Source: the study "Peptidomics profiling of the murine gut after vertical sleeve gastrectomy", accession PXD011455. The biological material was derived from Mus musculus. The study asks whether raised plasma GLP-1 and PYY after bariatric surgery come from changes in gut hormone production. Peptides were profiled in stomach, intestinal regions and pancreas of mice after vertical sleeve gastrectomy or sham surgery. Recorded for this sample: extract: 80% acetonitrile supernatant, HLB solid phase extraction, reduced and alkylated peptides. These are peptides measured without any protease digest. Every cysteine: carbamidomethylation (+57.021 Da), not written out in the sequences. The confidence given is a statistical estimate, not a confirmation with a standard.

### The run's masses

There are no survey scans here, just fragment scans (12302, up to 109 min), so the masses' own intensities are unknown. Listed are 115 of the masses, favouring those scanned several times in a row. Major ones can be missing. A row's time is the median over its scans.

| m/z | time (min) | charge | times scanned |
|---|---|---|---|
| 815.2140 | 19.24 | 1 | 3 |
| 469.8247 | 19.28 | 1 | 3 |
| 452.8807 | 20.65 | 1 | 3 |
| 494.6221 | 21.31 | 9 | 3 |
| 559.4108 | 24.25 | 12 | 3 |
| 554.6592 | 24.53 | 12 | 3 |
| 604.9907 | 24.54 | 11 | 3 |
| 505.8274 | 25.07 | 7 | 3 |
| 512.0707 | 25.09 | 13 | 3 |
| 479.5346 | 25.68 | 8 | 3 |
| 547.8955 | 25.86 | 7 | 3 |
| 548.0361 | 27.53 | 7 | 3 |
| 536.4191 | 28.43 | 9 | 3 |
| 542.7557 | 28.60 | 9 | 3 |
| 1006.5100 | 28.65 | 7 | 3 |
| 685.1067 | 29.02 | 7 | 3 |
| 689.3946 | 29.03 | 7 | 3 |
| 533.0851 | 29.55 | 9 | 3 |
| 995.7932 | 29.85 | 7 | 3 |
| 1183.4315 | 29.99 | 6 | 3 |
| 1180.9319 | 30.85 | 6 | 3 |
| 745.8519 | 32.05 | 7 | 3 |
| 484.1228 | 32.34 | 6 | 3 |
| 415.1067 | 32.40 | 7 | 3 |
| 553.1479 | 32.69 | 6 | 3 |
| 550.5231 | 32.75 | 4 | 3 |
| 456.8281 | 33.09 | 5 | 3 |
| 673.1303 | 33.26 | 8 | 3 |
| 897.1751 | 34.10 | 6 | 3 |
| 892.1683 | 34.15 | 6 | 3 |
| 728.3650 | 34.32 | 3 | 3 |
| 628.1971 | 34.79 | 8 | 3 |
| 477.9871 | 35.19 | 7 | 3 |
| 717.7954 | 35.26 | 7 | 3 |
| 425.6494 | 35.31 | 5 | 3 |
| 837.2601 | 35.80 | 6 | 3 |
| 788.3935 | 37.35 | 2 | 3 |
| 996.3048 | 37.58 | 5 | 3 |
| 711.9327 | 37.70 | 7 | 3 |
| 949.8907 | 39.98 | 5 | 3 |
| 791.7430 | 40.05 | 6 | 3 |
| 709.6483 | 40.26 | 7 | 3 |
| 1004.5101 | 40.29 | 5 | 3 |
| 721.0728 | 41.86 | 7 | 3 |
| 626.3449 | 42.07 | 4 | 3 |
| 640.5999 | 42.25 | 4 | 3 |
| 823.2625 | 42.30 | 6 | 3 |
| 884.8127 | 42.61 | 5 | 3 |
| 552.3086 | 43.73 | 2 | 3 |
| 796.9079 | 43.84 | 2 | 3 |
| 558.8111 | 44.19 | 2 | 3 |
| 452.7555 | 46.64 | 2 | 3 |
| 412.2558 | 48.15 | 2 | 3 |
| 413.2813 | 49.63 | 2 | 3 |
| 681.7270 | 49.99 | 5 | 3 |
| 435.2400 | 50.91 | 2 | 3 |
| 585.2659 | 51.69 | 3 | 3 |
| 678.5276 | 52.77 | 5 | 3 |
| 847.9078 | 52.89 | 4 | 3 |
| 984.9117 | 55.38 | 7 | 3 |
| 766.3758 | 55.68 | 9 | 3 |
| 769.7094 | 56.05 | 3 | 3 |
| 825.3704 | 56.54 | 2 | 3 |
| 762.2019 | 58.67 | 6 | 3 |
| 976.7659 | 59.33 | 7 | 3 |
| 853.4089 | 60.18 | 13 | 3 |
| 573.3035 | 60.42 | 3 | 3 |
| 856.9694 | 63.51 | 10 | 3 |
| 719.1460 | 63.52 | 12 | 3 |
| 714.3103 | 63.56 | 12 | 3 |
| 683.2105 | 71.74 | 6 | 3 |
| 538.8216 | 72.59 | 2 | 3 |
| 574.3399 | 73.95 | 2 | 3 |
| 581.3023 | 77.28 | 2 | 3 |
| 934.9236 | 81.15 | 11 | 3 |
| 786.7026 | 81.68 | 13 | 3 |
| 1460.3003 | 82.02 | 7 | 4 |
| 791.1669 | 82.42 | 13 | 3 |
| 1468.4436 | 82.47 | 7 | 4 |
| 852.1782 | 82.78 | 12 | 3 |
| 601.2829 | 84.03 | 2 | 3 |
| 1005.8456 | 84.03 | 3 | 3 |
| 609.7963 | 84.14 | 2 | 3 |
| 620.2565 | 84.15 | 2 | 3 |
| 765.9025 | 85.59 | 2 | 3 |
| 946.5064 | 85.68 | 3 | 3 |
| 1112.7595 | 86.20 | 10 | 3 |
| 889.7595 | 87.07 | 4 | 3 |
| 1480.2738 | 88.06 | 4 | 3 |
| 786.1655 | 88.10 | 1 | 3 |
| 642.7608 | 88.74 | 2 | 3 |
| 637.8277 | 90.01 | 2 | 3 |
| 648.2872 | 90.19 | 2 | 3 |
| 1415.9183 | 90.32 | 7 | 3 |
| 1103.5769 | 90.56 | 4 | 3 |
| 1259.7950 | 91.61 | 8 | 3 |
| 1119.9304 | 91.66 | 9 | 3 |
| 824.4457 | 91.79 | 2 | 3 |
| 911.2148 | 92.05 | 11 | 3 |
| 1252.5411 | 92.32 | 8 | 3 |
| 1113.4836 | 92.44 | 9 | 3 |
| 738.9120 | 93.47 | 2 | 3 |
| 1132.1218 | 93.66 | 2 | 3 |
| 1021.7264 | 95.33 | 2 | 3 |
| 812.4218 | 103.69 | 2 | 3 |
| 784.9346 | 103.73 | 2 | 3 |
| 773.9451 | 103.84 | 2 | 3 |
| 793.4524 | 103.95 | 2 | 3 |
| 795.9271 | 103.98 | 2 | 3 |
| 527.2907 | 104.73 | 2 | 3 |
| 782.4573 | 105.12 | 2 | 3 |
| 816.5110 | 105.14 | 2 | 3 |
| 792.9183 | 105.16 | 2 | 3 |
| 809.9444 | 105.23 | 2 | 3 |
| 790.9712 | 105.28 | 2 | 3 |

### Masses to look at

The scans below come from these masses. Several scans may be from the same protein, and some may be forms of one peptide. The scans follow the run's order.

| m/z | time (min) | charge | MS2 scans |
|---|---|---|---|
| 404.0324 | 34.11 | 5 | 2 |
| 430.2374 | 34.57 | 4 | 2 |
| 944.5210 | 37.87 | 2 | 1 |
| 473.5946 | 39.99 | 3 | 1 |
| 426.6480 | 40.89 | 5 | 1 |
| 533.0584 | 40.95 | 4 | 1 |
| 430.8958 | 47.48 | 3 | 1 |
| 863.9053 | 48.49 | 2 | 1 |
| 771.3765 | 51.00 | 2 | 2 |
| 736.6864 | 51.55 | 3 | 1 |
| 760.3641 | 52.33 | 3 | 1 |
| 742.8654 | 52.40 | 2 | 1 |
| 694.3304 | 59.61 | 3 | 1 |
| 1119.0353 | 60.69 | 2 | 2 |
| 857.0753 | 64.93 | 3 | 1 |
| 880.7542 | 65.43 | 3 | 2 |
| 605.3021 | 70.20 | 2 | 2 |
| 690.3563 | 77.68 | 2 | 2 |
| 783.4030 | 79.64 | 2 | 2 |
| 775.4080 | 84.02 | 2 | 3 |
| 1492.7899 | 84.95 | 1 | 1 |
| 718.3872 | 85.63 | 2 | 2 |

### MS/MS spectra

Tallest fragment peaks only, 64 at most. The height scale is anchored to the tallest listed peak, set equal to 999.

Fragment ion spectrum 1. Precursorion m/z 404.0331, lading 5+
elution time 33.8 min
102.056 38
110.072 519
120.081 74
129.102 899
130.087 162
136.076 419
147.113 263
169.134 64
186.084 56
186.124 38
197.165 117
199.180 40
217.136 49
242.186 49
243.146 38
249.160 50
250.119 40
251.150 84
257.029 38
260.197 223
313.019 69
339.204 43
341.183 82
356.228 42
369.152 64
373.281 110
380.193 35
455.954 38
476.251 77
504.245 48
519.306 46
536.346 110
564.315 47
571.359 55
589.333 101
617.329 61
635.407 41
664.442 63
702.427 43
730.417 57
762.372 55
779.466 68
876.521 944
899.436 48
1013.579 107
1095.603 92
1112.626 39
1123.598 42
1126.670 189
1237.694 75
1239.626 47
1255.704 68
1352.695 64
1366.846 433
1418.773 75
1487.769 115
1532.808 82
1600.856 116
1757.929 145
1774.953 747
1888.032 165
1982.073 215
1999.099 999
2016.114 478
Possible peptides:
1. KLGGKNYELHPDKYILK 0.99
Peak assignments:
102.056 38 imm. E
110.072 519 imm. H
120.081 74 ?
129.102 899 y1-H2O
130.087 162 y1-NH3
136.076 419 imm. Y
147.113 263 y1
169.134 64 ?
186.084 56 ?
186.124 38 internal GK
197.165 117 ?
199.180 40 ?
217.136 49 ?
242.186 49 b2
243.146 38 internal KN
249.160 50 ?
250.119 40 ?
251.150 84 internal LH
257.029 38 ?
260.197 223 y2
313.019 69 ?
339.204 43 b4-NH3
341.183 82 internal PDK
356.228 42 b4
369.152 64 ?
373.281 110 y3
380.193 35 internal ELH
455.954 38 ?
476.251 77 ?
504.245 48 internal PDKY
519.306 46 ?
536.346 110 y4
564.315 47 ?
571.359 55 ?
589.333 101 ?
617.329 61 internal PDKYI
635.407 41 ?
664.442 63 y5
702.427 43 ?
730.417 57 internal PDKYIL
762.372 55 ?
779.466 68 y6
876.521 944 y7
899.436 48 ?
1013.579 107 y8
1095.603 92 ?
1112.626 39 ?
1123.598 42 b10-NH3
1126.670 189 y9
1237.694 75 y10-H2O
1239.626 47 ?
1255.704 68 y10
1352.695 64 b12
1366.846 433 ?
1418.773 75 y11
1487.769 115 ?
1532.808 82 y12
1600.856 116 ?
1757.929 145 y15-NH3
1774.953 747 y15
1888.032 165 y16
1982.073 215 ?
1999.099 999 ?
2016.114 478 ?

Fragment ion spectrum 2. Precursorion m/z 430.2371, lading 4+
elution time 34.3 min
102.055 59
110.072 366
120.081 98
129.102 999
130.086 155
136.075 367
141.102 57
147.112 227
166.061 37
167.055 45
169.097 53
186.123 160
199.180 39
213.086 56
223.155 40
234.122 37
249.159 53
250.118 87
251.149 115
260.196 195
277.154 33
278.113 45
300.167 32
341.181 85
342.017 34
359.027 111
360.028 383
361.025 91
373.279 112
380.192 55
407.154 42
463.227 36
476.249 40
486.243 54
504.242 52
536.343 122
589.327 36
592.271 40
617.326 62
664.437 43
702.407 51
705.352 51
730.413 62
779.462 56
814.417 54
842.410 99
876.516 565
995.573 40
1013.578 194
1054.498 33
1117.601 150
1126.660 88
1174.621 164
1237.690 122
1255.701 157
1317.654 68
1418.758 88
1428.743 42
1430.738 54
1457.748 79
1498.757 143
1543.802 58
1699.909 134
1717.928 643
Relative to scan 1, the neutral mass is about 298.21 Da lighter. The peaks in common include that scan's y4, y5, y6, y7, y8, y9, y10 and y11. Shifted by that mass: that scan's b12 to 1054.498 (b9 here).
Possible peptides:
1. GKNYELHPDKYILK 0.99
Peak assignments:
102.055 59 imm. E
110.072 366 imm. H
120.081 98 ?
129.102 999 y1-H2O
130.086 155 y1-NH3
136.075 367 imm. Y
141.102 57 ?
147.112 227 y1
166.061 37 ?
167.055 45 ?
169.097 53 b2-NH3
186.123 160 b2
199.180 39 ?
213.086 56 internal PD
223.155 40 internal LH-CO
234.122 37 ?
249.159 53 internal YI-CO
250.118 87 internal NY-CO
251.149 115 internal LH
260.196 195 y2
277.154 33 internal YI
278.113 45 internal NY
300.167 32 b3
341.181 85 internal PDK
342.017 34 ?
359.027 111 ?
360.028 383 ?
361.025 91 ?
373.279 112 y3
380.192 55 internal ELH
407.154 42 internal NYE
463.227 36 b4
476.249 40 ?
486.243 54 ?
504.242 52 internal PDKY
536.343 122 y4
589.327 36 ?
592.271 40 b5
617.326 62 internal PDKYI
664.437 43 y5
702.407 51 ?
705.352 51 b6
730.413 62 internal PDKYIL
779.462 56 y6
814.417 54 a7
842.410 99 b7
876.516 565 y7
995.573 40 y8-H2O
1013.578 194 y8
1054.498 33 b9
1117.601 150 ?
1126.660 88 y9
1174.621 164 ?
1237.690 122 y10-H2O
1255.701 157 y10
1317.654 68 ?
1418.758 88 y11
1428.743 42 ?
1430.738 54 ?
1457.748 79 ?
1498.757 143 ?
1543.802 58 ?
1699.909 134 ?
1717.928 643 prec

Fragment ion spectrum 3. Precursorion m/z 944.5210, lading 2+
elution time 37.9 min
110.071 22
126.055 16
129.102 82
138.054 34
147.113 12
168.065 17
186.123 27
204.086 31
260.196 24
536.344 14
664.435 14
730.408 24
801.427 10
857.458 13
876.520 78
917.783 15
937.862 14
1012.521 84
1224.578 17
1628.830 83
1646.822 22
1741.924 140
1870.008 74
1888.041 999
Compared with scan 1, this peptide measures about 128.10 Da lighter. The peaks in common include scan 1's y1, y2, y4, y5 and y7.
Possible peptides:
1. LGGKNYELHPDKYILK 0.90
Peak assignments:
110.071 22 imm. H
126.055 16 ?
129.102 82 y1-H2O
138.054 34 ?
147.113 12 y1
168.065 17 ?
186.123 27 ?
204.086 31 ?
260.196 24 y2
536.344 14 y4
664.435 14 y5
730.408 24 internal PDKYIL
801.427 10 ?
857.458 13 b8-H2O
876.520 78 y7
917.783 15 ?
937.862 14 ?
1012.521 84 b9
1224.578 17 ?
1628.830 83 b14
1646.822 22 ?
1741.924 140 b15
1870.008 74 ?
1888.041 999 prec

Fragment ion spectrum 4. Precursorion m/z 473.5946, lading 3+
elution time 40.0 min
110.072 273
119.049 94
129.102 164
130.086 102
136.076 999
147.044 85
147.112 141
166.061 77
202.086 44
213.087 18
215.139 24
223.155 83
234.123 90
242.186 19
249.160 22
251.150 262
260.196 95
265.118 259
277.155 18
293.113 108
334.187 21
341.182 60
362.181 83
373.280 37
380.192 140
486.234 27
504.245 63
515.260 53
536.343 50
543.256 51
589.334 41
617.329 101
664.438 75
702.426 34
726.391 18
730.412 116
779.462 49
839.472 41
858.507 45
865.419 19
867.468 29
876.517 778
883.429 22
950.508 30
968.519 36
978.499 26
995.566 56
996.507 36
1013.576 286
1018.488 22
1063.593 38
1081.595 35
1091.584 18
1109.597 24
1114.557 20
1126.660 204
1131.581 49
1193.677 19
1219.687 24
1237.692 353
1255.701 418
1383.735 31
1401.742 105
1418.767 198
Compared with scan 2, this peptide measures about 299.16 Da lighter. Recurring here: that scan's y3, y4, y5, y6, y7, y8, y9 and y10. Shifted by that mass: that scan's b5 to 293.113 (b2 here), b7 to 543.256 (b4 here).
Possible peptides:
1. YELHPDKYILK 0.99
Peak assignments:
110.072 273 imm. H
119.049 94 ?
129.102 164 y1-H2O
130.086 102 y1-NH3
136.076 999 imm. Y
147.044 85 ?
147.112 141 y1
166.061 77 ?
202.086 44 ?
213.087 18 internal PD
215.139 24 ?
223.155 83 internal LH-CO
234.123 90 ?
242.186 19 y2-H2O
249.160 22 internal YI-CO
251.150 262 internal LH
260.196 95 y2
265.118 259 a2
277.155 18 internal YI
293.113 108 b2
334.187 21 ?
341.182 60 internal PDK
362.181 83 internal ELH-H2O
373.280 37 y3
380.192 140 internal ELH
486.234 27 ?
504.245 63 internal PDKY
515.260 53 a4
536.343 50 y4
543.256 51 b4
589.334 41 ?
617.329 101 internal PDKYI
664.438 75 y5
702.426 34 ?
726.391 18 ?
730.412 116 internal PDKYIL
779.462 49 y6
839.472 41 ?
858.507 45 y7-H2O
865.419 19 b7-H2O
867.468 29 ?
876.517 778 y7
883.429 22 b7
950.508 30 ?
968.519 36 ?
978.499 26 ?
995.566 56 y8-H2O
996.507 36 ?
1013.576 286 y8
1018.488 22 ?
1063.593 38 ?
1081.595 35 ?
1091.584 18 ?
1109.597 24 ?
1114.557 20 ?
1126.660 204 y9
1131.581 49 ?
1193.677 19 ?
1219.687 24 ?
1237.692 353 y10-H2O
1255.701 418 y10
1383.735 31 ?
1401.742 105 ?
1418.767 198 prec

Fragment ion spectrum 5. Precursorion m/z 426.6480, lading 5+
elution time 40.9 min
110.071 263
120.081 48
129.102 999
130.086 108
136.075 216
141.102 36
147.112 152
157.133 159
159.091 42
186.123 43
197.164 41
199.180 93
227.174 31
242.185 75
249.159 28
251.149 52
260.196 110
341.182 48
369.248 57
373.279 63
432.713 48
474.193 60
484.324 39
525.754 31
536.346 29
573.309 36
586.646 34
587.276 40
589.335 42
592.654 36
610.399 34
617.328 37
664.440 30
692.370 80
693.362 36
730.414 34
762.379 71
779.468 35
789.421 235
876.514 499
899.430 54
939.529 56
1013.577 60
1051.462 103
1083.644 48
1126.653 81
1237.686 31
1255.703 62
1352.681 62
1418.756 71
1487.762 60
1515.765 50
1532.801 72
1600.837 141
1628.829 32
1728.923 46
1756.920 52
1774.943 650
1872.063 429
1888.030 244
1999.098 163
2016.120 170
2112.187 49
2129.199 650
Compared with scan 1, this peptide measures about 113.07 Da heavier. The peaks in common include scan 1's y7, y8, y9, y10, y11, y12, y15 and y16.
Possible peptides:
1. LKLGGKNYELHPDKYILK 0.99
Peak assignments:
110.071 263 imm. H
120.081 48 ?
129.102 999 y1-H2O
130.086 108 y1-NH3
136.075 216 imm. Y
141.102 36 ?
147.112 152 y1
157.133 159 ?
159.091 42 ?
186.123 43 internal GK
197.164 41 ?
199.180 93 internal IL-CO
227.174 31 internal IL
242.185 75 b2
249.159 28 ?
251.149 52 internal LH
260.196 110 y2
341.182 48 internal PDK
369.248 57 ?
373.279 63 y3
432.713 48 ?
474.193 60 ?
484.324 39 ?
525.754 31 ?
536.346 29 y4
573.309 36 y14+++
586.646 34 ?
587.276 40 ?
589.335 42 ?
592.654 36 ?
610.399 34 ?
617.328 37 internal PDKYI
664.440 30 y5
692.370 80 ?
693.362 36 ?
730.414 34 internal PDKYIL
762.379 71 ?
779.468 35 y6
789.421 235 ?
876.514 499 y7
899.430 54 ?
939.529 56 ?
1013.577 60 y8
1051.462 103 ?
1083.644 48 ?
1126.653 81 y9
1237.686 31 y10-H2O
1255.703 62 y10
1352.681 62 ?
1418.756 71 y11
1487.762 60 ?
1515.765 50 y12-NH3
1532.801 72 y12
1600.837 141 ?
1628.829 32 ?
1728.923 46 ?
1756.920 52 b15
1774.943 650 y15
1872.063 429 ?
1888.030 244 y16
1999.098 163 y17-NH3
2016.120 170 y17
2112.187 49 ?
2129.199 650 prec

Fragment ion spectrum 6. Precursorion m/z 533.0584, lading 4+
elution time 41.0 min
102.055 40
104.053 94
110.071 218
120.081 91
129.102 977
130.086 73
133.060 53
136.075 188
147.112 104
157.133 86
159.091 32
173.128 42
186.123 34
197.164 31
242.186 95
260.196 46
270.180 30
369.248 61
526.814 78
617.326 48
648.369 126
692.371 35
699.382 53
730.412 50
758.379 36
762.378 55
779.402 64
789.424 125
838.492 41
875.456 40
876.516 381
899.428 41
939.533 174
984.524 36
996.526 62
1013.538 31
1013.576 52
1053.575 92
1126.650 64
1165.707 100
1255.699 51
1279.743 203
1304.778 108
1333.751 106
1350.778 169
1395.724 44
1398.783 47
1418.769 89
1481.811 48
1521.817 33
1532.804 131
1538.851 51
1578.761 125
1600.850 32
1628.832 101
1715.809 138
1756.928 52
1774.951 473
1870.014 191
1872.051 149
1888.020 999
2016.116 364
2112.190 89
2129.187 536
Same neutral mass as scan 5, in a different charge state and at about the same time. Shared peaks include that scan's y8, y9, y10, y11, y12, y15, y16 and y17.
Possible peptides:
1. LKLGGKNYELHPDKYILK 0.99
Peak assignments:
102.055 40 imm. E
104.053 94 ?
110.071 218 imm. H
120.081 91 ?
129.102 977 y1-H2O
130.086 73 y1-NH3
133.060 53 ?
136.075 188 imm. Y
147.112 104 y1
157.133 86 ?
159.091 32 ?
173.128 42 ?
186.123 34 internal GK
197.164 31 ?
242.186 95 b2
260.196 46 y2
270.180 30 ?
369.248 61 ?
526.814 78 ?
617.326 48 internal PDKYI
648.369 126 ?
692.371 35 ?
699.382 53 ?
730.412 50 internal PDKYIL
758.379 36 ?
762.378 55 ?
779.402 64 ?
789.424 125 ?
838.492 41 ?
875.456 40 ?
876.516 381 y7
899.428 41 ?
939.533 174 ?
984.524 36 ?
996.526 62 ?
1013.538 31 ?
1013.576 52 y8
1053.575 92 ?
1126.650 64 y9
1165.707 100 ?
1255.699 51 y10
1279.743 203 ?
1304.778 108 ?
1333.751 106 ?
1350.778 169 ?
1395.724 44 ?
1398.783 47 ?
1418.769 89 y11
1481.811 48 ?
1521.817 33 ?
1532.804 131 y12
1538.851 51 ?
1578.761 125 ?
1600.850 32 ?
1628.832 101 ?
1715.809 138 ?
1756.928 52 b15
1774.951 473 y15
1870.014 191 b16
1872.051 149 ?
1888.020 999 y16
2016.116 364 y17
2112.190 89 ?
2129.187 536 ?

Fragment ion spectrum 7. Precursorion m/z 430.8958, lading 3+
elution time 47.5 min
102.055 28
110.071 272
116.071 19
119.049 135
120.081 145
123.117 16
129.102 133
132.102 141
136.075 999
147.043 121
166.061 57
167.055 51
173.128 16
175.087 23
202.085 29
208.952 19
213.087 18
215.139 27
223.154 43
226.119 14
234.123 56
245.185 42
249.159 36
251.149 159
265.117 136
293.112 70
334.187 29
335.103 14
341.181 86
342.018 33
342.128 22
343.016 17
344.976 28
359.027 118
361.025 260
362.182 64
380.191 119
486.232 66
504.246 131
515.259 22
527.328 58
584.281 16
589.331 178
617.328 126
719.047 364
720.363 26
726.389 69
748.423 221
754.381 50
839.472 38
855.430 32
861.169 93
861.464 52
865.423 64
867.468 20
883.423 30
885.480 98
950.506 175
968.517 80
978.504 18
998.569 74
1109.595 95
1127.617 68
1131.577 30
Against scan 4, this peptide measures about 128.10 Da lighter. Recurring here: that scan's b2 and b7. Moved by the same mass: that scan's y2 to 132.102 (y1 here), y3 to 245.185 (y2 here), y7 to 748.423 (y6 here), y8 to 885.480 (y7 here), y9 to 998.569 (y8 here).
Possible peptides:
1. YELHPDKYIL 0.99
Peak assignments:
102.055 28 imm. E
110.071 272 imm. H
116.071 19 ?
119.049 135 ?
120.081 145 ?
123.117 16 ?
129.102 133 ?
132.102 141 y1
136.075 999 imm. Y
147.043 121 ?
166.061 57 ?
167.055 51 ?
173.128 16 ?
175.087 23 ?
202.085 29 ?
208.952 19 ?
213.087 18 ?
215.139 27 ?
223.154 43 ?
226.119 14 ?
234.123 56 ?
245.185 42 y2
249.159 36 ?
251.149 159 ?
265.117 136 a2
293.112 70 b2
334.187 29 ?
335.103 14 ?
341.181 86 internal PDK
342.018 33 ?
342.128 22 ?
343.016 17 ?
344.976 28 ?
359.027 118 ?
361.025 260 ?
362.182 64 internal ELH-H2O
380.191 119 internal ELH
486.232 66 ?
504.246 131 internal PDKY
515.259 22 ?
527.328 58 ?
584.281 16 ?
589.331 178 ?
617.328 126 internal PDKYI
719.047 364 ?
720.363 26 ?
726.389 69 ?
748.423 221 y6
754.381 50 ?
839.472 38 ?
855.430 32 a7
861.169 93 ?
861.464 52 ?
865.423 64 b7-H2O
867.468 20 y7-H2O
883.423 30 b7
885.480 98 y7
950.506 175 ?
968.517 80 ?
978.504 18 ?
998.569 74 y8
1109.595 95 y9-H2O
1127.617 68 y9
1131.577 30 ?

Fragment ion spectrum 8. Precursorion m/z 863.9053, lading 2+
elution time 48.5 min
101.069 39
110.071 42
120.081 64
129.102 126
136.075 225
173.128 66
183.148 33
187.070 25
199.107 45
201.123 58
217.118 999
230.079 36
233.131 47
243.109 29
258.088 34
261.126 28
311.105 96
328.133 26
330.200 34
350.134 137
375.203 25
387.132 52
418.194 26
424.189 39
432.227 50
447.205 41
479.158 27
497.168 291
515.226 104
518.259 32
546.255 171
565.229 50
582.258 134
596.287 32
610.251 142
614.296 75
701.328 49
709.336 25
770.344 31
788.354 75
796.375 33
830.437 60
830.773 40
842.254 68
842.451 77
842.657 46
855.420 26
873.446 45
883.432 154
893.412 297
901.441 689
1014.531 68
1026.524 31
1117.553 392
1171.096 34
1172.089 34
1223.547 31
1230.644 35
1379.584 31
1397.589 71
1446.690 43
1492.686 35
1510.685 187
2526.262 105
Possible peptides:
1. GEYM(ox)IPCEKVSSLPT 0.99
Peak assignments:
101.069 39 ?
110.071 42 ?
120.081 64 ?
129.102 126 ?
136.075 225 imm. Y
173.128 66 internal SL-CO
183.148 33 ?
187.070 25 b2
199.107 45 y2-H2O
201.123 58 internal SL
217.118 999 y2
230.079 36 ?
233.131 47 internal M(ox)I-CO
243.109 29 ?
258.088 34 internal PC
261.126 28 internal M(ox)I
311.105 96 internal YM(ox)
328.133 26 ?
330.200 34 y3
350.134 137 b3
375.203 25 ?
387.132 52 internal PCE
418.194 26 ?
424.189 39 internal YM(ox)I
432.227 50 ?
447.205 41 ?
479.158 27 b4-H2O
497.168 291 b4
515.226 104 internal PCEK
518.259 32 ?
546.255 171 b5-CH4SO
565.229 50 ?
582.258 134 a5
596.287 32 ?
610.251 142 b5
614.296 75 internal PCEKV
701.328 49 internal PCEKVS
709.336 25 ?
770.344 31 ?
788.354 75 ?
796.375 33 ?
830.437 60 ?
830.773 40 ?
842.254 68 ?
842.451 77 y8-H2O
842.657 46 ?
855.420 26 ?
873.446 45 ?
883.432 154 ?
893.412 297 ?
901.441 689 ?
1014.531 68 ?
1026.524 31 ?
1117.553 392 y10
1171.096 34 ?
1172.089 34 ?
1223.547 31 b10
1230.644 35 y11
1379.584 31 b12-H2O
1397.589 71 b12
1446.690 43 b13-CH4SO
1492.686 35 b13-H2O
1510.685 187 b13
2526.262 105 ?

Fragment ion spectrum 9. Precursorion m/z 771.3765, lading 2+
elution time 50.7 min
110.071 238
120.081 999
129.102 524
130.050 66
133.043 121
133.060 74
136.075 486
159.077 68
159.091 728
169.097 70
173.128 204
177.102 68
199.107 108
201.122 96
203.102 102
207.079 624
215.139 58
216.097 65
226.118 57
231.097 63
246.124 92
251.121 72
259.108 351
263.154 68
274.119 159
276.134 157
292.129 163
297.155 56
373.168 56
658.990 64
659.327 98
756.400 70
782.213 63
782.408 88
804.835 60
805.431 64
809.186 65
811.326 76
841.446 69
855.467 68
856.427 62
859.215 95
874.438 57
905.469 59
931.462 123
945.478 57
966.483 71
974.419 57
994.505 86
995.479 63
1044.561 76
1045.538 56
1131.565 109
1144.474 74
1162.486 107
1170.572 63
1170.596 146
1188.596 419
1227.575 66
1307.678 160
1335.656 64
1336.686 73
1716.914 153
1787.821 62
Possible peptides:
1. VSQGGKTICLSGFMG 0.99
Peak assignments:
110.071 238 ?
120.081 999 imm. F
129.102 524 ?
130.050 66 ?
133.043 121 imm. C(cam)
133.060 74 ?
136.075 486 ?
159.077 68 ?
159.091 728 ?
169.097 70 b2-H2O
173.128 204 ?
177.102 68 ?
199.107 108 ?
201.122 96 ?
203.102 102 ?
207.079 624 y2
215.139 58 ?
216.097 65 ?
226.118 57 ?
231.097 63 ?
246.124 92 ?
251.121 72 ?
259.108 351 ?
263.154 68 ?
274.119 159 internal SGF-H2O
276.134 157 ?
292.129 163 internal SGF
297.155 56 b3-H2O
373.168 56 ?
658.990 64 ?
659.327 98 b13-H2O++
756.400 70 ?
782.213 63 ?
782.408 88 ?
804.835 60 ?
805.431 64 ?
809.186 65 ?
811.326 76 ?
841.446 69 ?
855.467 68 ?
856.427 62 ?
859.215 95 ?
874.438 57 ?
905.469 59 ?
931.462 123 b9
945.478 57 ?
966.483 71 ?
974.419 57 ?
994.505 86 ?
995.479 63 ?
1044.561 76 b10
1045.538 56 ?
1131.565 109 b11
1144.474 74 ?
1162.486 107 ?
1170.572 63 y11
1170.596 146 b12-H2O
1188.596 419 b12
1227.575 66 y12
1307.678 160 a13
1335.656 64 b13
1336.686 73 ?
1716.914 153 ?
1787.821 62 ?

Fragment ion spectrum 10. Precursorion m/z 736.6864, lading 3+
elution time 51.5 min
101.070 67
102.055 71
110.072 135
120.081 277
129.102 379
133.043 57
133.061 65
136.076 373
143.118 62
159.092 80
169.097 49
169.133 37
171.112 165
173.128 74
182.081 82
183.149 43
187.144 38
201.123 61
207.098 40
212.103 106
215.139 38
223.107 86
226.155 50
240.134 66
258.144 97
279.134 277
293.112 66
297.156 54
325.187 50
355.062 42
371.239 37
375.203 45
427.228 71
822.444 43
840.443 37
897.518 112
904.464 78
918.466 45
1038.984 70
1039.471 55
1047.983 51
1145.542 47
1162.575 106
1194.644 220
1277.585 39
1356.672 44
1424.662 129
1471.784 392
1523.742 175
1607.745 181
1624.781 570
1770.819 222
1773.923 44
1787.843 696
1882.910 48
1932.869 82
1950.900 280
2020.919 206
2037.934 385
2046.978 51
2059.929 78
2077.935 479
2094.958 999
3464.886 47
Possible peptides:
1. IGSYYTVFDRDNNRVGFAN 0.99
Peak assignments:
101.070 67 ?
102.055 71 ?
110.072 135 ?
120.081 277 imm. F
129.102 379 ?
133.043 57 ?
133.061 65 y1
136.076 373 imm. Y
143.118 62 a2
159.092 80 ?
169.097 49 ?
169.133 37 ?
171.112 165 b2
173.128 74 internal TV-CO
182.081 82 ?
183.149 43 ?
187.144 38 ?
201.123 61 internal TV
207.098 40 ?
212.103 106 ?
215.139 38 ?
223.107 86 ?
226.155 50 ?
240.134 66 b3-H2O
258.144 97 b3
279.134 277 ?
293.112 66 ?
297.156 54 ?
325.187 50 ?
355.062 42 ?
371.239 37 ?
375.203 45 internal VGFA
427.228 71 ?
822.444 43 ?
840.443 37 ?
897.518 112 ?
904.464 78 ?
918.466 45 ?
1038.984 70 y18-H2O++
1039.471 55 y18-NH3++
1047.983 51 y18++
1145.542 47 y10-NH3
1162.575 106 y10
1194.644 220 ?
1277.585 39 y11
1356.672 44 ?
1424.662 129 y12
1471.784 392 ?
1523.742 175 y13
1607.745 181 y14-NH3
1624.781 570 y14
1770.819 222 y15-NH3
1773.923 44 ?
1787.843 696 y15
1882.910 48 ?
1932.869 82 ?
1950.900 280 y16
2020.919 206 y17-NH3
2037.934 385 y17
2046.978 51 ?
2059.929 78 ?
2077.935 479 y18-NH3
2094.958 999 y18
3464.886 47 ?

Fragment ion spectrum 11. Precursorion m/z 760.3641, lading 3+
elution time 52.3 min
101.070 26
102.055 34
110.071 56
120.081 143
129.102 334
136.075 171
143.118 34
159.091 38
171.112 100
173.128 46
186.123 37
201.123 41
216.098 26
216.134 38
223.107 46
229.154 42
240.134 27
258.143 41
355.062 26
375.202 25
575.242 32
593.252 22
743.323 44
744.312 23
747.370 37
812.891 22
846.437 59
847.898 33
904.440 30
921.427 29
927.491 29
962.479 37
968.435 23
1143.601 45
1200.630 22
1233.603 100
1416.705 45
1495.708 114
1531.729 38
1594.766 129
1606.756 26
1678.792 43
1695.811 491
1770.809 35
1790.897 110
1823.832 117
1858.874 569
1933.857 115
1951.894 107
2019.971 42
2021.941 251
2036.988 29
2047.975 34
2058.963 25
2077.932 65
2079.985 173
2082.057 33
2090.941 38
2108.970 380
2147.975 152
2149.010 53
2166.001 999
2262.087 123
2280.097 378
Against scan 10, the neutral mass is about 71.03 Da heavier. The peaks in common include that scan's b2 and b3. Shifted by that mass: that scan's y10 to 1233.603 (y11 here), y12 to 1495.708 (y13 here), y13 to 1594.766 (y14 here), y14 to 1695.811 (y15 here), y15 to 1858.874 (y16 here).
Possible peptides:
1. IGSYYTVFDRDNNRVGFANA 0.90
Peak assignments:
101.070 26 ?
102.055 34 ?
110.071 56 ?
120.081 143 imm. F
129.102 334 ?
136.075 171 imm. Y
143.118 34 a2
159.091 38 ?
171.112 100 b2
173.128 46 internal TV-CO
186.123 37 ?
201.123 41 internal TV
216.098 26 ?
216.134 38 ?
223.107 46 ?
229.154 42 ?
240.134 27 b3-H2O
258.143 41 b3
355.062 26 ?
375.202 25 internal VGFA
575.242 32 ?
593.252 22 ?
743.323 44 ?
744.312 23 ?
747.370 37 ?
812.891 22 ?
846.437 59 ?
847.898 33 ?
904.440 30 ?
921.427 29 y16-NH3++
927.491 29 ?
962.479 37 y9
968.435 23 ?
1143.601 45 ?
1200.630 22 ?
1233.603 100 y11
1416.705 45 ?
1495.708 114 y13
1531.729 38 ?
1594.766 129 y14
1606.756 26 ?
1678.792 43 y15-NH3
1695.811 491 y15
1770.809 35 ?
1790.897 110 ?
1823.832 117 ?
1858.874 569 y16
1933.857 115 ?
1951.894 107 ?
2019.971 42 ?
2021.941 251 y17
2036.988 29 ?
2047.975 34 ?
2058.963 25 b18-NH3
2077.932 65 ?
2079.985 173 ?
2082.057 33 ?
2090.941 38 ?
2108.970 380 y18
2147.975 152 y19-H2O
2149.010 53 ?
2166.001 999 y19
2262.087 123 ?
2280.097 378 ?

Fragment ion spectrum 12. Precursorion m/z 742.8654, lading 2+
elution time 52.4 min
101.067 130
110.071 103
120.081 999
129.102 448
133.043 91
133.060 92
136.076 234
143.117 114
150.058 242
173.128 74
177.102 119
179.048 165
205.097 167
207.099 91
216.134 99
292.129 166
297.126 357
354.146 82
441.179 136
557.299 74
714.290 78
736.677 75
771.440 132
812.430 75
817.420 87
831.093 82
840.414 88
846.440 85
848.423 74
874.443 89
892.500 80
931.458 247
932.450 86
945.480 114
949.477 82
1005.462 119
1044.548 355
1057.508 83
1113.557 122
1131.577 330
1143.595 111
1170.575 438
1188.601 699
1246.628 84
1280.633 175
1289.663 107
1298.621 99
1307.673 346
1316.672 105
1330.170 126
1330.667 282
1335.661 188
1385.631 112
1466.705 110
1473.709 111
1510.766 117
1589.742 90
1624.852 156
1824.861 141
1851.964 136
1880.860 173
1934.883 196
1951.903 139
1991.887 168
Against scan 9, the neutral mass is about 57.02 Da lighter. The peaks in common include that scan's b9, b10, b11, b12 and b13. Moved by the same mass: scan 9's y2 to 150.058 (y1 here), y11 to 1113.557 (y10 here), y12 to 1170.575 (y11 here).
Possible peptides:
1. VSQGGKTICLSGFM 0.99
Peak assignments:
101.067 130 ?
110.071 103 ?
120.081 999 imm. F
129.102 448 ?
133.043 91 imm. C(cam)
133.060 92 ?
136.076 234 ?
143.117 114 ?
150.058 242 y1
173.128 74 ?
177.102 119 internal GF-CO
179.048 165 ?
205.097 167 internal GF
207.099 91 ?
216.134 99 ?
292.129 166 internal SGF
297.126 357 y2
354.146 82 y3
441.179 136 y4
557.299 74 b6
714.290 78 y6
736.677 75 ?
771.440 132 b8
812.430 75 ?
817.420 87 ?
831.093 82 ?
840.414 88 ?
846.440 85 ?
848.423 74 ?
874.443 89 ?
892.500 80 ?
931.458 247 b9
932.450 86 ?
945.480 114 ?
949.477 82 ?
1005.462 119 ?
1044.548 355 b10
1057.508 83 ?
1113.557 122 y10
1131.577 330 b11
1143.595 111 ?
1170.575 438 y11
1188.601 699 b12
1246.628 84 ?
1280.633 175 y12-H2O
1289.663 107 ?
1298.621 99 y12
1307.673 346 a13
1316.672 105 ?
1330.170 126 ?
1330.667 282 ?
1335.661 188 b13
1385.631 112 y13
1466.705 110 ?
1473.709 111 ?
1510.766 117 ?
1589.742 90 ?
1624.852 156 ?
1824.861 141 ?
1851.964 136 ?
1880.860 173 ?
1934.883 196 ?
1951.903 139 ?
1991.887 168 ?

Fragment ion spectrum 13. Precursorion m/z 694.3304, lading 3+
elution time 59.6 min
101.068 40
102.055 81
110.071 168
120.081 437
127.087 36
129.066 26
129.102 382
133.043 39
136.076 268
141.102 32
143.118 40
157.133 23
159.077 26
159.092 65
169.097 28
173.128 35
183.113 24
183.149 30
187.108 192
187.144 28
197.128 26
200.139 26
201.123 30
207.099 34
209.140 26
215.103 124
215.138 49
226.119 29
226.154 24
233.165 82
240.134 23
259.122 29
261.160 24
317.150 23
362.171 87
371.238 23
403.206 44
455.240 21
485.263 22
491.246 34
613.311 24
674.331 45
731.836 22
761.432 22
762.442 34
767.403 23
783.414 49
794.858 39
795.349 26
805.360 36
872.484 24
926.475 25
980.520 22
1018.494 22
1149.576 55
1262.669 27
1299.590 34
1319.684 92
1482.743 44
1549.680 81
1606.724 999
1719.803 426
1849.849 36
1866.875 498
Possible peptides:
1. DVFIGSYYTVFDRDNNR 0.99
Peak assignments:
101.068 40 ?
102.055 81 ?
110.071 168 ?
120.081 437 imm. F
127.087 36 ?
129.066 26 ?
129.102 382 ?
133.043 39 ?
136.076 268 imm. Y
141.102 32 ?
143.118 40 ?
157.133 23 ?
159.077 26 ?
159.092 65 ?
169.097 28 ?
173.128 35 internal TV-CO
183.113 24 internal TV-H2O
183.149 30 ?
187.108 192 a2
187.144 28 ?
197.128 26 ?
200.139 26 ?
201.123 30 internal TV
207.099 34 ?
209.140 26 ?
215.103 124 b2
215.138 49 ?
226.119 29 ?
226.154 24 ?
233.165 82 internal FI-CO
240.134 23 ?
259.122 29 ?
261.160 24 internal FI
317.150 23 ?
362.171 87 b3
371.238 23 ?
403.206 44 y3
455.240 21 ?
485.263 22 ?
491.246 34 ?
613.311 24 ?
674.331 45 y5
731.836 22 y11++
761.432 22 ?
762.442 34 ?
767.403 23 ?
783.414 49 ?
794.858 39 y13-H2O++
795.349 26 y13-NH3++
805.360 36 ?
872.484 24 ?
926.475 25 ?
980.520 22 ?
1018.494 22 ?
1149.576 55 ?
1262.669 27 ?
1299.590 34 y10
1319.684 92 ?
1482.743 44 ?
1549.680 81 ?
1606.724 999 y13
1719.803 426 y14
1849.849 36 y15-NH3
1866.875 498 y15

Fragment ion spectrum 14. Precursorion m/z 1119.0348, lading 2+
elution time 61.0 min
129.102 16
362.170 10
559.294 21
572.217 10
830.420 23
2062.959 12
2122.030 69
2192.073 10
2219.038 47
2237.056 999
Against scan 13, this peptide measures about 156.09 Da heavier. Recurring here: scan 13's b3. Moved by the same mass: scan 13's y3 to 559.294 (y5 here), y5 to 830.420 (y7 here).
Possible peptides:
1. DVFIGSYYTVFDRDNNRVG 0.90
Peak assignments:
129.102 16 ?
362.170 10 b3
559.294 21 y5
572.217 10 ?
830.420 23 y7
2062.959 12 b17
2122.030 69 y18
2192.073 10 ?
2219.038 47 ?
2237.056 999 prec

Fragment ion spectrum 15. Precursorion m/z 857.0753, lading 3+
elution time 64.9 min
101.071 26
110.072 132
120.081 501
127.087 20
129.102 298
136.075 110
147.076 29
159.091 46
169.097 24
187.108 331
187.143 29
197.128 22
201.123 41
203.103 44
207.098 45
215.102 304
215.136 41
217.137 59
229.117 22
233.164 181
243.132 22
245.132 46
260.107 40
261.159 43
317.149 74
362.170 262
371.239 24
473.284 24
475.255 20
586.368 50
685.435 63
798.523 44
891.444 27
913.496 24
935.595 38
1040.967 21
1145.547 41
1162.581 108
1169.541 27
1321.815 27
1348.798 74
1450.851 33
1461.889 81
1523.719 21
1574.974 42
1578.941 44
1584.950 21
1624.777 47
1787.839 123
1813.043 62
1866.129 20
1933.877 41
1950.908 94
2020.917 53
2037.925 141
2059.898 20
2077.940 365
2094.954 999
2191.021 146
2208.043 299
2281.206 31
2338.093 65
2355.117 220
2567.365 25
Relative to scan 14, this peptide measures about 332.15 Da heavier. Shared peaks include scan 14's b3. Moved by the same mass: that scan's y5 to 891.444 (y8 here), y7 to 1162.581 (y10 here).
Possible peptides:
1. DVFIGSYYTVFDRDNNRVGFAN 0.99
Peak assignments:
101.071 26 ?
110.072 132 ?
120.081 501 imm. F
127.087 20 ?
129.102 298 ?
136.075 110 imm. Y
147.076 29 ?
159.091 46 ?
169.097 24 ?
187.108 331 a2
187.143 29 ?
197.128 22 ?
201.123 41 internal TV
203.103 44 ?
207.098 45 ?
215.102 304 b2
215.136 41 ?
217.137 59 ?
229.117 22 ?
233.164 181 internal FI-CO
243.132 22 ?
245.132 46 ?
260.107 40 ?
261.159 43 internal FI
317.149 74 ?
362.170 262 b3
371.239 24 ?
473.284 24 ?
475.255 20 b4
586.368 50 ?
685.435 63 ?
798.523 44 ?
891.444 27 y8
913.496 24 ?
935.595 38 ?
1040.967 21 ?
1145.547 41 b10
1162.581 108 y10
1169.541 27 y20-NH3++
1321.815 27 ?
1348.798 74 ?
1450.851 33 ?
1461.889 81 ?
1523.719 21 y13
1574.974 42 ?
1578.941 44 ?
1584.950 21 ?
1624.777 47 y14
1787.839 123 y15
1813.043 62 ?
1866.129 20 ?
1933.877 41 y16-NH3
1950.908 94 y16
2020.917 53 y17-NH3
2037.925 141 y17
2059.898 20 ?
2077.940 365 y18-NH3
2094.954 999 y18
2191.021 146 y19-NH3
2208.043 299 y19
2281.206 31 ?
2338.093 65 y20-NH3
2355.117 220 y20
2567.365 25 ?

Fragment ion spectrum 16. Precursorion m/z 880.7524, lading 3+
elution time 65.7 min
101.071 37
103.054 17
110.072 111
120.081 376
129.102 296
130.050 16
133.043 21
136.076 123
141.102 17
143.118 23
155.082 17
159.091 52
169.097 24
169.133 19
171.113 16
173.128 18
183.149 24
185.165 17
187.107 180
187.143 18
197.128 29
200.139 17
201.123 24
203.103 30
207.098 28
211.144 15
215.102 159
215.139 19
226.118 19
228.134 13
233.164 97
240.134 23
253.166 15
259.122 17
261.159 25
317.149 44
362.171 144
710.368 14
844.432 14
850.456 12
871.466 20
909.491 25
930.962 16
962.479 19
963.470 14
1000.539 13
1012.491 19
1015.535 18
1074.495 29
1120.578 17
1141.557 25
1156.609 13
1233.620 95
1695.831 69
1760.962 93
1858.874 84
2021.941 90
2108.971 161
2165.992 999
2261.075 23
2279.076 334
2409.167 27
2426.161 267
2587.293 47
Compared with scan 15, the neutral mass is about 71.03 Da heavier. The peaks in common include that scan's b2 and b3. Moved by the same mass: that scan's y8 to 962.479 (y9 here), y10 to 1233.620 (y11 here), y14 to 1695.831 (y15 here), y15 to 1858.874 (y16 here), y16 to 2021.941 (y17 here).
Possible peptides:
1. DVFIGSYYTVFDRDNNRVGFANA 0.90
Peak assignments:
101.071 37 ?
103.054 17 ?
110.072 111 ?
120.081 376 imm. F
129.102 296 ?
130.050 16 ?
133.043 21 ?
136.076 123 imm. Y
141.102 17 ?
143.118 23 internal IG-CO
155.082 17 ?
159.091 52 ?
169.097 24 ?
169.133 19 ?
171.113 16 internal IG
173.128 18 internal TV-CO
183.149 24 ?
185.165 17 ?
187.107 180 a2
187.143 18 ?
197.128 29 ?
200.139 17 ?
201.123 24 internal TV
203.103 30 ?
207.098 28 ?
211.144 15 ?
215.102 159 b2
215.139 19 ?
226.118 19 ?
228.134 13 ?
233.164 97 internal FI-CO
240.134 23 ?
253.166 15 ?
259.122 17 ?
261.159 25 internal FI
317.149 44 ?
362.171 144 b3
710.368 14 ?
844.432 14 ?
850.456 12 ?
871.466 20 ?
909.491 25 ?
930.962 16 ?
962.479 19 y9
963.470 14 ?
1000.539 13 ?
1012.491 19 ?
1015.535 18 ?
1074.495 29 y19-H2O++
1120.578 17 ?
1141.557 25 ?
1156.609 13 ?
1233.620 95 y11
1695.831 69 y15
1760.962 93 ?
1858.874 84 y16
2021.941 90 y17
2108.971 161 y18
2165.992 999 y19
2261.075 23 y20-H2O
2279.076 334 y20
2409.167 27 ?
2426.161 267 y21
2587.293 47 ?

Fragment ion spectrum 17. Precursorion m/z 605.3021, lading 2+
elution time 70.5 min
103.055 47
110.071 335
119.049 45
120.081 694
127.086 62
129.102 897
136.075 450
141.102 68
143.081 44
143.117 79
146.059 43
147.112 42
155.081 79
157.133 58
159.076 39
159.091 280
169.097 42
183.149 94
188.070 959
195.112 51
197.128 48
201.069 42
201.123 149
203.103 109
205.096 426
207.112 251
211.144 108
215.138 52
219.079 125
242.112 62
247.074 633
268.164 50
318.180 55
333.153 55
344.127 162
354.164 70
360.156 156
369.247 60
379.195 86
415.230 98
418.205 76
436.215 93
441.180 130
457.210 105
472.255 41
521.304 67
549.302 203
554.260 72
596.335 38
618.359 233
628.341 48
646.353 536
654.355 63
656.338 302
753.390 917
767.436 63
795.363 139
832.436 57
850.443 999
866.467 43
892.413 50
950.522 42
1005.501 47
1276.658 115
Possible peptides:
1. MDIPPPSGPLW 0.99
Peak assignments:
103.055 47 ?
110.071 335 ?
119.049 45 ?
120.081 694 ?
127.086 62 ?
129.102 897 ?
136.075 450 ?
141.102 68 ?
143.081 44 ?
143.117 79 ?
146.059 43 ?
147.112 42 ?
155.081 79 ?
157.133 58 ?
159.076 39 ?
159.091 280 imm. W
169.097 42 ?
183.149 94 ?
188.070 959 ?
195.112 51 ?
197.128 48 ?
201.069 42 ?
201.123 149 ?
203.103 109 ?
205.096 426 y1
207.112 251 ?
211.144 108 ?
215.138 52 ?
219.079 125 a2
242.112 62 internal PSG
247.074 633 b2
268.164 50 internal GPL
318.180 55 y2
333.153 55 ?
344.127 162 ?
354.164 70 ?
360.156 156 b3
369.247 60 ?
379.195 86 internal PPPS
415.230 98 y3
418.205 76 ?
436.215 93 internal PPPSG
441.180 130 ?
457.210 105 b4
472.255 41 y4
521.304 67 ?
549.302 203 internal PPSGPL
554.260 72 b5
596.335 38 ?
618.359 233 ?
628.341 48 ?
646.353 536 ?
654.355 63 ?
656.338 302 y6
753.390 917 y7
767.436 63 ?
795.363 139 b8
832.436 57 y8-H2O
850.443 999 y8
866.467 43 ?
892.413 50 b9
950.522 42 ?
1005.501 47 b10
1276.658 115 ?

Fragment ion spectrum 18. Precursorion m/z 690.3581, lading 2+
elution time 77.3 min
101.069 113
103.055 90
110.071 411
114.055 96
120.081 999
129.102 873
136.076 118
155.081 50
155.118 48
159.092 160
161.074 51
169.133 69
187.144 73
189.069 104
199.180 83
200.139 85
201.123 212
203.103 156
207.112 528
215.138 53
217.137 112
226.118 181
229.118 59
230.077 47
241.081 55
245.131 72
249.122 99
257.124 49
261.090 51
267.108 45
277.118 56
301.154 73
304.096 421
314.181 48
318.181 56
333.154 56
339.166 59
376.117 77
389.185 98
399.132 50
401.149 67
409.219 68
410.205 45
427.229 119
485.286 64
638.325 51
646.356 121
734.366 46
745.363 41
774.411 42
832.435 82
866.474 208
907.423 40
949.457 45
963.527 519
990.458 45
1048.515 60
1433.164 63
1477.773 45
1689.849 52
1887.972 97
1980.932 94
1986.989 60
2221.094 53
Possible peptides:
1. GMDIPPPSGPLWI 0.99
Peak assignments:
101.069 113 ?
103.055 90 ?
110.071 411 ?
114.055 96 ?
120.081 999 ?
129.102 873 ?
136.076 118 ?
155.081 50 ?
155.118 48 ?
159.092 160 imm. W
161.074 51 a2
169.133 69 ?
187.144 73 ?
189.069 104 b2
199.180 83 ?
200.139 85 ?
201.123 212 ?
203.103 156 ?
207.112 528 ?
215.138 53 ?
217.137 112 ?
226.118 181 ?
229.118 59 ?
230.077 47 ?
241.081 55 ?
245.131 72 ?
249.122 99 ?
257.124 49 ?
261.090 51 ?
267.108 45 ?
277.118 56 ?
301.154 73 ?
304.096 421 b3
314.181 48 ?
318.181 56 y2
333.154 56 ?
339.166 59 ?
376.117 77 ?
389.185 98 ?
399.132 50 ?
401.149 67 ?
409.219 68 ?
410.205 45 ?
427.229 119 ?
485.286 64 ?
638.325 51 ?
646.356 121 ?
734.366 46 ?
745.363 41 ?
774.411 42 ?
832.435 82 ?
866.474 208 y8
907.423 40 ?
949.457 45 ?
963.527 519 y9
990.458 45 ?
1048.515 60 ?
1433.164 63 ?
1477.773 45 ?
1689.849 52 ?
1887.972 97 ?
1980.932 94 ?
1986.989 60 ?
2221.094 53 ?

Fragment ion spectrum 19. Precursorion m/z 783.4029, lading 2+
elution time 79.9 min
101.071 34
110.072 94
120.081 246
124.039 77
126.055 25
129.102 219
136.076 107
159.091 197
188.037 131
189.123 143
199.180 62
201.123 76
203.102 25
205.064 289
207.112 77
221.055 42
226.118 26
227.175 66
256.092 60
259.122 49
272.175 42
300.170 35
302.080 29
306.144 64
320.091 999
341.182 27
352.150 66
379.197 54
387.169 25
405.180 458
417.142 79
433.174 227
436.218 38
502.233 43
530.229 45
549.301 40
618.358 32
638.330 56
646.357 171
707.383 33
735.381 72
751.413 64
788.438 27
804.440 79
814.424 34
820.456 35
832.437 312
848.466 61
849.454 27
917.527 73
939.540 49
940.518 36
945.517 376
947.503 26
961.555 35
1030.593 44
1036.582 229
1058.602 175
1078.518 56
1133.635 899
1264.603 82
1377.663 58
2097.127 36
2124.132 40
Possible peptides:
1. GM(ox)DIPPPSGPLWILG 0.99
Peak assignments:
101.071 34 ?
110.072 94 ?
120.081 246 ?
124.039 77 ?
126.055 25 ?
129.102 219 ?
136.076 107 ?
159.091 197 imm. W
188.037 131 ?
189.123 143 y2
199.180 62 internal IL-CO
201.123 76 ?
203.102 25 ?
205.064 289 b2
207.112 77 ?
221.055 42 ?
226.118 26 ?
227.175 66 internal IL
256.092 60 b3-CH4SO
259.122 49 ?
272.175 42 internal LW-CO
300.170 35 internal LW
302.080 29 b3-H2O
306.144 64 ?
320.091 999 b3
341.182 27 ?
352.150 66 ?
379.197 54 internal PPPS
387.169 25 ?
405.180 458 a4
417.142 79 ?
433.174 227 b4
436.218 38 internal PPPSG
502.233 43 a5
530.229 45 b5
549.301 40 internal PPSGPL
618.358 32 ?
638.330 56 internal PSGPLW
646.357 171 ?
707.383 33 ?
735.381 72 ?
751.413 64 ?
788.438 27 ?
804.440 79 ?
814.424 34 ?
820.456 35 ?
832.437 312 ?
848.466 61 ?
849.454 27 ?
917.527 73 ?
939.540 49 ?
940.518 36 ?
945.517 376 ?
947.503 26 ?
961.555 35 ?
1030.593 44 ?
1036.582 229 y10
1058.602 175 ?
1078.518 56 b11
1133.635 899 y11
1264.603 82 b12
1377.663 58 ?
2097.127 36 ?
2124.132 40 ?

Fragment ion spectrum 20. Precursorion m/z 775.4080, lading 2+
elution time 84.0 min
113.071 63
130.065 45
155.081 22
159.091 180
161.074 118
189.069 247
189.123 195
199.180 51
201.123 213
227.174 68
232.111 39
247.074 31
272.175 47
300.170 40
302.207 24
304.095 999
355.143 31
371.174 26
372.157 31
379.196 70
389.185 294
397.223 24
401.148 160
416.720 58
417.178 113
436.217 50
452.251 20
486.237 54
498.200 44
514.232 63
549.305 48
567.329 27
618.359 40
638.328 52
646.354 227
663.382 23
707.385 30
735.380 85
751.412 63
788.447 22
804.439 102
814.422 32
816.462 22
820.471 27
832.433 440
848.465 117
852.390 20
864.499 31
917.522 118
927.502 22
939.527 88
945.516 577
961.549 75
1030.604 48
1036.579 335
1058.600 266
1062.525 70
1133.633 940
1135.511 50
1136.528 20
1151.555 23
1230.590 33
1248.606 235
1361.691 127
Compared with scan 19, this peptide measures about 15.99 Da lighter. Shared peaks include that scan's y2, y10 and y11. Moved by the same mass: that scan's b2 to 189.069, b3 to 304.095, b4 to 417.178, b5 to 514.232, b11 to 1062.525.
Possible peptides:
1. GMDIPPPSGPLWILG 0.99
Peak assignments:
113.071 63 ?
130.065 45 ?
155.081 22 internal GP
159.091 180 imm. W
161.074 118 a2
189.069 247 b2
189.123 195 y2
199.180 51 internal IL-CO
201.123 213 ?
227.174 68 internal IL
232.111 39 ?
247.074 31 internal MD
272.175 47 internal LW-CO
300.170 40 internal LW
302.207 24 y3
304.095 999 b3
355.143 31 ?
371.174 26 ?
372.157 31 ?
379.196 70 internal PPPS
389.185 294 a4
397.223 24 internal PLW
401.148 160 ?
416.720 58 ?
417.178 113 b4
436.217 50 internal PPPSG
452.251 20 internal PSGPL
486.237 54 a5
498.200 44 ?
514.232 63 b5
549.305 48 internal PPSGPL
567.329 27 ?
618.359 40 ?
638.328 52 internal PSGPLW
646.354 227 ?
663.382 23 ?
707.385 30 ?
735.380 85 ?
751.412 63 ?
788.447 22 ?
804.439 102 ?
814.422 32 ?
816.462 22 ?
820.471 27 ?
832.433 440 ?
848.465 117 ?
852.390 20 b9
864.499 31 ?
917.522 118 ?
927.502 22 ?
939.527 88 y9
945.516 577 ?
961.549 75 ?
1030.604 48 ?
1036.579 335 y10
1058.600 266 ?
1062.525 70 b11
1133.633 940 y11
1135.511 50 ?
1136.528 20 ?
1151.555 23 ?
1230.590 33 b12-H2O
1248.606 235 b12
1361.691 127 b13

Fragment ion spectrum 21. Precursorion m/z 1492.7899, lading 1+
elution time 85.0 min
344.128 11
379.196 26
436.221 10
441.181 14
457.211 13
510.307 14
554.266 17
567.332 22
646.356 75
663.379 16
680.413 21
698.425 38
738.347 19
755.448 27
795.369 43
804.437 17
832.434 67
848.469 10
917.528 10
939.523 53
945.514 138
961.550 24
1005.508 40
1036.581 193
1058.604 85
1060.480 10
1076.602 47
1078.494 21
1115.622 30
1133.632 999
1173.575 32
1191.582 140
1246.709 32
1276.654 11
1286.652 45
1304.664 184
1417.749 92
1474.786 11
Relative to scan 20, this peptide measures about 57.02 Da lighter. The peaks in common include scan 20's y9, y10 and y11. Shifted by that mass: that scan's b5 to 457.211 (b4 here), b9 to 795.369 (b8 here), b11 to 1005.508 (b10 here), b12 to 1191.582 (b11 here), b13 to 1304.664 (b12 here).
Possible peptides:
1. MDIPPPSGPLWILG 0.99
Peak assignments:
344.128 11 ?
379.196 26 internal PPPS
436.221 10 internal PPPSG
441.181 14 ?
457.211 13 b4
510.307 14 internal PLWI
554.266 17 b5
567.332 22 ?
646.356 75 ?
663.379 16 ?
680.413 21 ?
698.425 38 y6
738.347 19 b7
755.448 27 y7
795.369 43 b8
804.437 17 ?
832.434 67 ?
848.469 10 ?
917.528 10 ?
939.523 53 y9
945.514 138 ?
961.550 24 ?
1005.508 40 b10
1036.581 193 y10
1058.604 85 ?
1060.480 10 ?
1076.602 47 ?
1078.494 21 ?
1115.622 30 y11-H2O
1133.632 999 y11
1173.575 32 b11-H2O
1191.582 140 b11
1246.709 32 y12
1276.654 11 ?
1286.652 45 b12-H2O
1304.664 184 b12
1417.749 92 b13
1474.786 11 prec-H2O

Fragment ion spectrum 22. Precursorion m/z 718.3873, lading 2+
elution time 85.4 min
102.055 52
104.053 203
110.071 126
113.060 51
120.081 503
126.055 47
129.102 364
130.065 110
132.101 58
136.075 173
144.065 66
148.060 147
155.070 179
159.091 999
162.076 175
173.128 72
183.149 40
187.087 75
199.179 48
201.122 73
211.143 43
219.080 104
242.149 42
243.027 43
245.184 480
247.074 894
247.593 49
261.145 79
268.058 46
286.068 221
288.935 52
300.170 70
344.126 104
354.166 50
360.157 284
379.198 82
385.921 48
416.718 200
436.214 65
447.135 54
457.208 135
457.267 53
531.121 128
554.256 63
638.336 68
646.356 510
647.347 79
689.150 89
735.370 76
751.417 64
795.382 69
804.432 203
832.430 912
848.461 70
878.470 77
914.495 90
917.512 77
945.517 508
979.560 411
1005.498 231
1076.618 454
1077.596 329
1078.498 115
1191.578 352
Compared with scan 21, the neutral mass is about 57.02 Da lighter. Shared peaks include scan 21's b4, b5, b8, b10 and b11. Moved by the same mass: scan 21's y10 to 979.560 (y9 here), y11 to 1076.618 (y10 here).
Possible peptides:
1. MDIPPPSGPLWIL 0.99
Peak assignments:
102.055 52 ?
104.053 203 imm. M
110.071 126 ?
113.060 51 ?
120.081 503 ?
126.055 47 ?
129.102 364 ?
130.065 110 ?
132.101 58 y1
136.075 173 ?
144.065 66 ?
148.060 147 ?
155.070 179 ?
159.091 999 imm. W
162.076 175 ?
173.128 72 ?
183.149 40 internal IP-CO
187.087 75 ?
199.179 48 ?
201.122 73 ?
211.143 43 internal IP
219.080 104 a2
242.149 42 ?
243.027 43 ?
245.184 480 y2
247.074 894 b2
247.593 49 ?
261.145 79 ?
268.058 46 ?
286.068 221 ?
288.935 52 ?
300.170 70 internal LW
344.126 104 ?
354.166 50 ?
360.157 284 b3
379.198 82 internal PPPS
385.921 48 ?
416.718 200 ?
436.214 65 internal PPPSG
447.135 54 ?
457.208 135 b4
457.267 53 ?
531.121 128 ?
554.256 63 b5
638.336 68 ?
646.356 510 ?
647.347 79 ?
689.150 89 ?
735.370 76 ?
751.417 64 ?
795.382 69 b8
804.432 203 ?
832.430 912 ?
848.461 70 ?
878.470 77 ?
914.495 90 ?
917.512 77 ?
945.517 508 ?
979.560 411 y9
1005.498 231 b10
1076.618 454 y10
1077.596 329 ?
1078.498 115 ?
1191.578 352 b11

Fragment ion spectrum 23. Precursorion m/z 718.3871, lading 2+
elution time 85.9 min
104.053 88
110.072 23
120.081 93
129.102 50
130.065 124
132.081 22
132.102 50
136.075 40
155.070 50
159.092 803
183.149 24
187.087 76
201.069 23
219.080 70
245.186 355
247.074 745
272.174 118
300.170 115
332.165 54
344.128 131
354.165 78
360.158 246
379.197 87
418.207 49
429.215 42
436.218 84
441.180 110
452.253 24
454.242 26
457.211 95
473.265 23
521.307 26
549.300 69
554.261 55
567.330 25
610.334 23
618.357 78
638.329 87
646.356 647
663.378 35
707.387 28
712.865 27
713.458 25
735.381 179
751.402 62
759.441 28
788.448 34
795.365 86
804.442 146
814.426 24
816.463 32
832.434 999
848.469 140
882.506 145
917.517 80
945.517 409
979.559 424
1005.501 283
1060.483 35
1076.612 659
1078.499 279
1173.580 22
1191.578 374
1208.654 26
Same precursor as scan 22. Recurring here: that scan's b5, b8, b10, b11, y1, y2, y9 and y10.
Possible peptides:
1. MDIPPPSGPLWIL 0.99
Peak assignments:
104.053 88 imm. M
110.072 23 ?
120.081 93 ?
129.102 50 ?
130.065 124 ?
132.081 22 ?
132.102 50 y1
136.075 40 ?
155.070 50 ?
159.092 803 imm. W
183.149 24 ?
187.087 76 ?
201.069 23 ?
219.080 70 a2
245.186 355 y2
247.074 745 b2
272.174 118 internal LW-CO
300.170 115 internal LW
332.165 54 a3
344.128 131 ?
354.165 78 ?
360.158 246 b3
379.197 87 internal PPPS
418.207 49 ?
429.215 42 a4
436.218 84 internal PPPSG
441.180 110 ?
452.253 24 internal PSGPL
454.242 26 internal GPLW
457.211 95 b4
473.265 23 ?
521.307 26 ?
549.300 69 internal PPSGPL
554.261 55 b5
567.330 25 ?
610.334 23 ?
618.357 78 ?
638.329 87 internal PSGPLW
646.356 647 ?
663.378 35 ?
707.387 28 ?
712.865 27 ?
713.458 25 ?
735.381 179 ?
751.402 62 ?
759.441 28 ?
788.448 34 ?
795.365 86 b8
804.442 146 ?
814.426 24 ?
816.463 32 ?
832.434 999 ?
848.469 140 ?
882.506 145 y8
917.517 80 ?
945.517 409 ?
979.559 424 y9
1005.501 283 b10
1060.483 35 ?
1076.612 659 y10
1078.499 279 ?
1173.580 22 b11-H2O
1191.578 374 b11
1208.654 26 ?

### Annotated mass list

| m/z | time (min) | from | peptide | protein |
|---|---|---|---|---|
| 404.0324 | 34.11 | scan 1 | KLGGKNYELHPDKYILK | Ctsd |
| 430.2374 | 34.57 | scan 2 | GKNYELHPDKYILK | Ctsd |
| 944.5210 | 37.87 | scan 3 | LGGKNYELHPDKYILK | Ctsd |
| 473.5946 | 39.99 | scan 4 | YELHPDKYILK | Ctsd |
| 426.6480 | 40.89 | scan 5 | LKLGGKNYELHPDKYILK | Ctsd |
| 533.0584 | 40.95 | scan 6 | LKLGGKNYELHPDKYILK | Ctsd |
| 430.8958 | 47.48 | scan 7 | YELHPDKYIL | Ctsd |
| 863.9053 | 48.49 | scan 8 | GEYM(ox)IPCEKVSSLPT | Ctsd |
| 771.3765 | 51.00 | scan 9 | VSQGGKTICLSGFMG | Ctsd |
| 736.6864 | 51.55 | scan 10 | IGSYYTVFDRDNNRVGFAN | Ctsd |
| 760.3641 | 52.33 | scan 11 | IGSYYTVFDRDNNRVGFANA | Ctsd |
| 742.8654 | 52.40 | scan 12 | VSQGGKTICLSGFM | Ctsd |
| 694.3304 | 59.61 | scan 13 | DVFIGSYYTVFDRDNNR | Ctsd |
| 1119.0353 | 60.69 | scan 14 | DVFIGSYYTVFDRDNNRVG | Ctsd |
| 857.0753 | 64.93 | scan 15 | DVFIGSYYTVFDRDNNRVGFAN | Ctsd |
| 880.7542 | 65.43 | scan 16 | DVFIGSYYTVFDRDNNRVGFANA | Ctsd |
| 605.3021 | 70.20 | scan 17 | MDIPPPSGPLW | Ctsd |
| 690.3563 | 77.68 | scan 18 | GMDIPPPSGPLWI | Ctsd |
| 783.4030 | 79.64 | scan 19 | GM(ox)DIPPPSGPLWILG | Ctsd |
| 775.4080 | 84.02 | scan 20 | GMDIPPPSGPLWILG | Ctsd |
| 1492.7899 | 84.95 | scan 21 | MDIPPPSGPLWILG | Ctsd |
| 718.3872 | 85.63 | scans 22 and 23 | MDIPPPSGPLWIL | Ctsd |

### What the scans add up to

- Scans 1, 2, 3, 4, 5, 6, 7, 8, 9, 10, 11, 12, 13, 14, 15, 16, 17, 18, 19, 20, 21, 22 and 23: 20 peptides of Cathepsin D (Ctsd, P18242). These scans cover residues 321-335 and 338-407 of its 410 residues.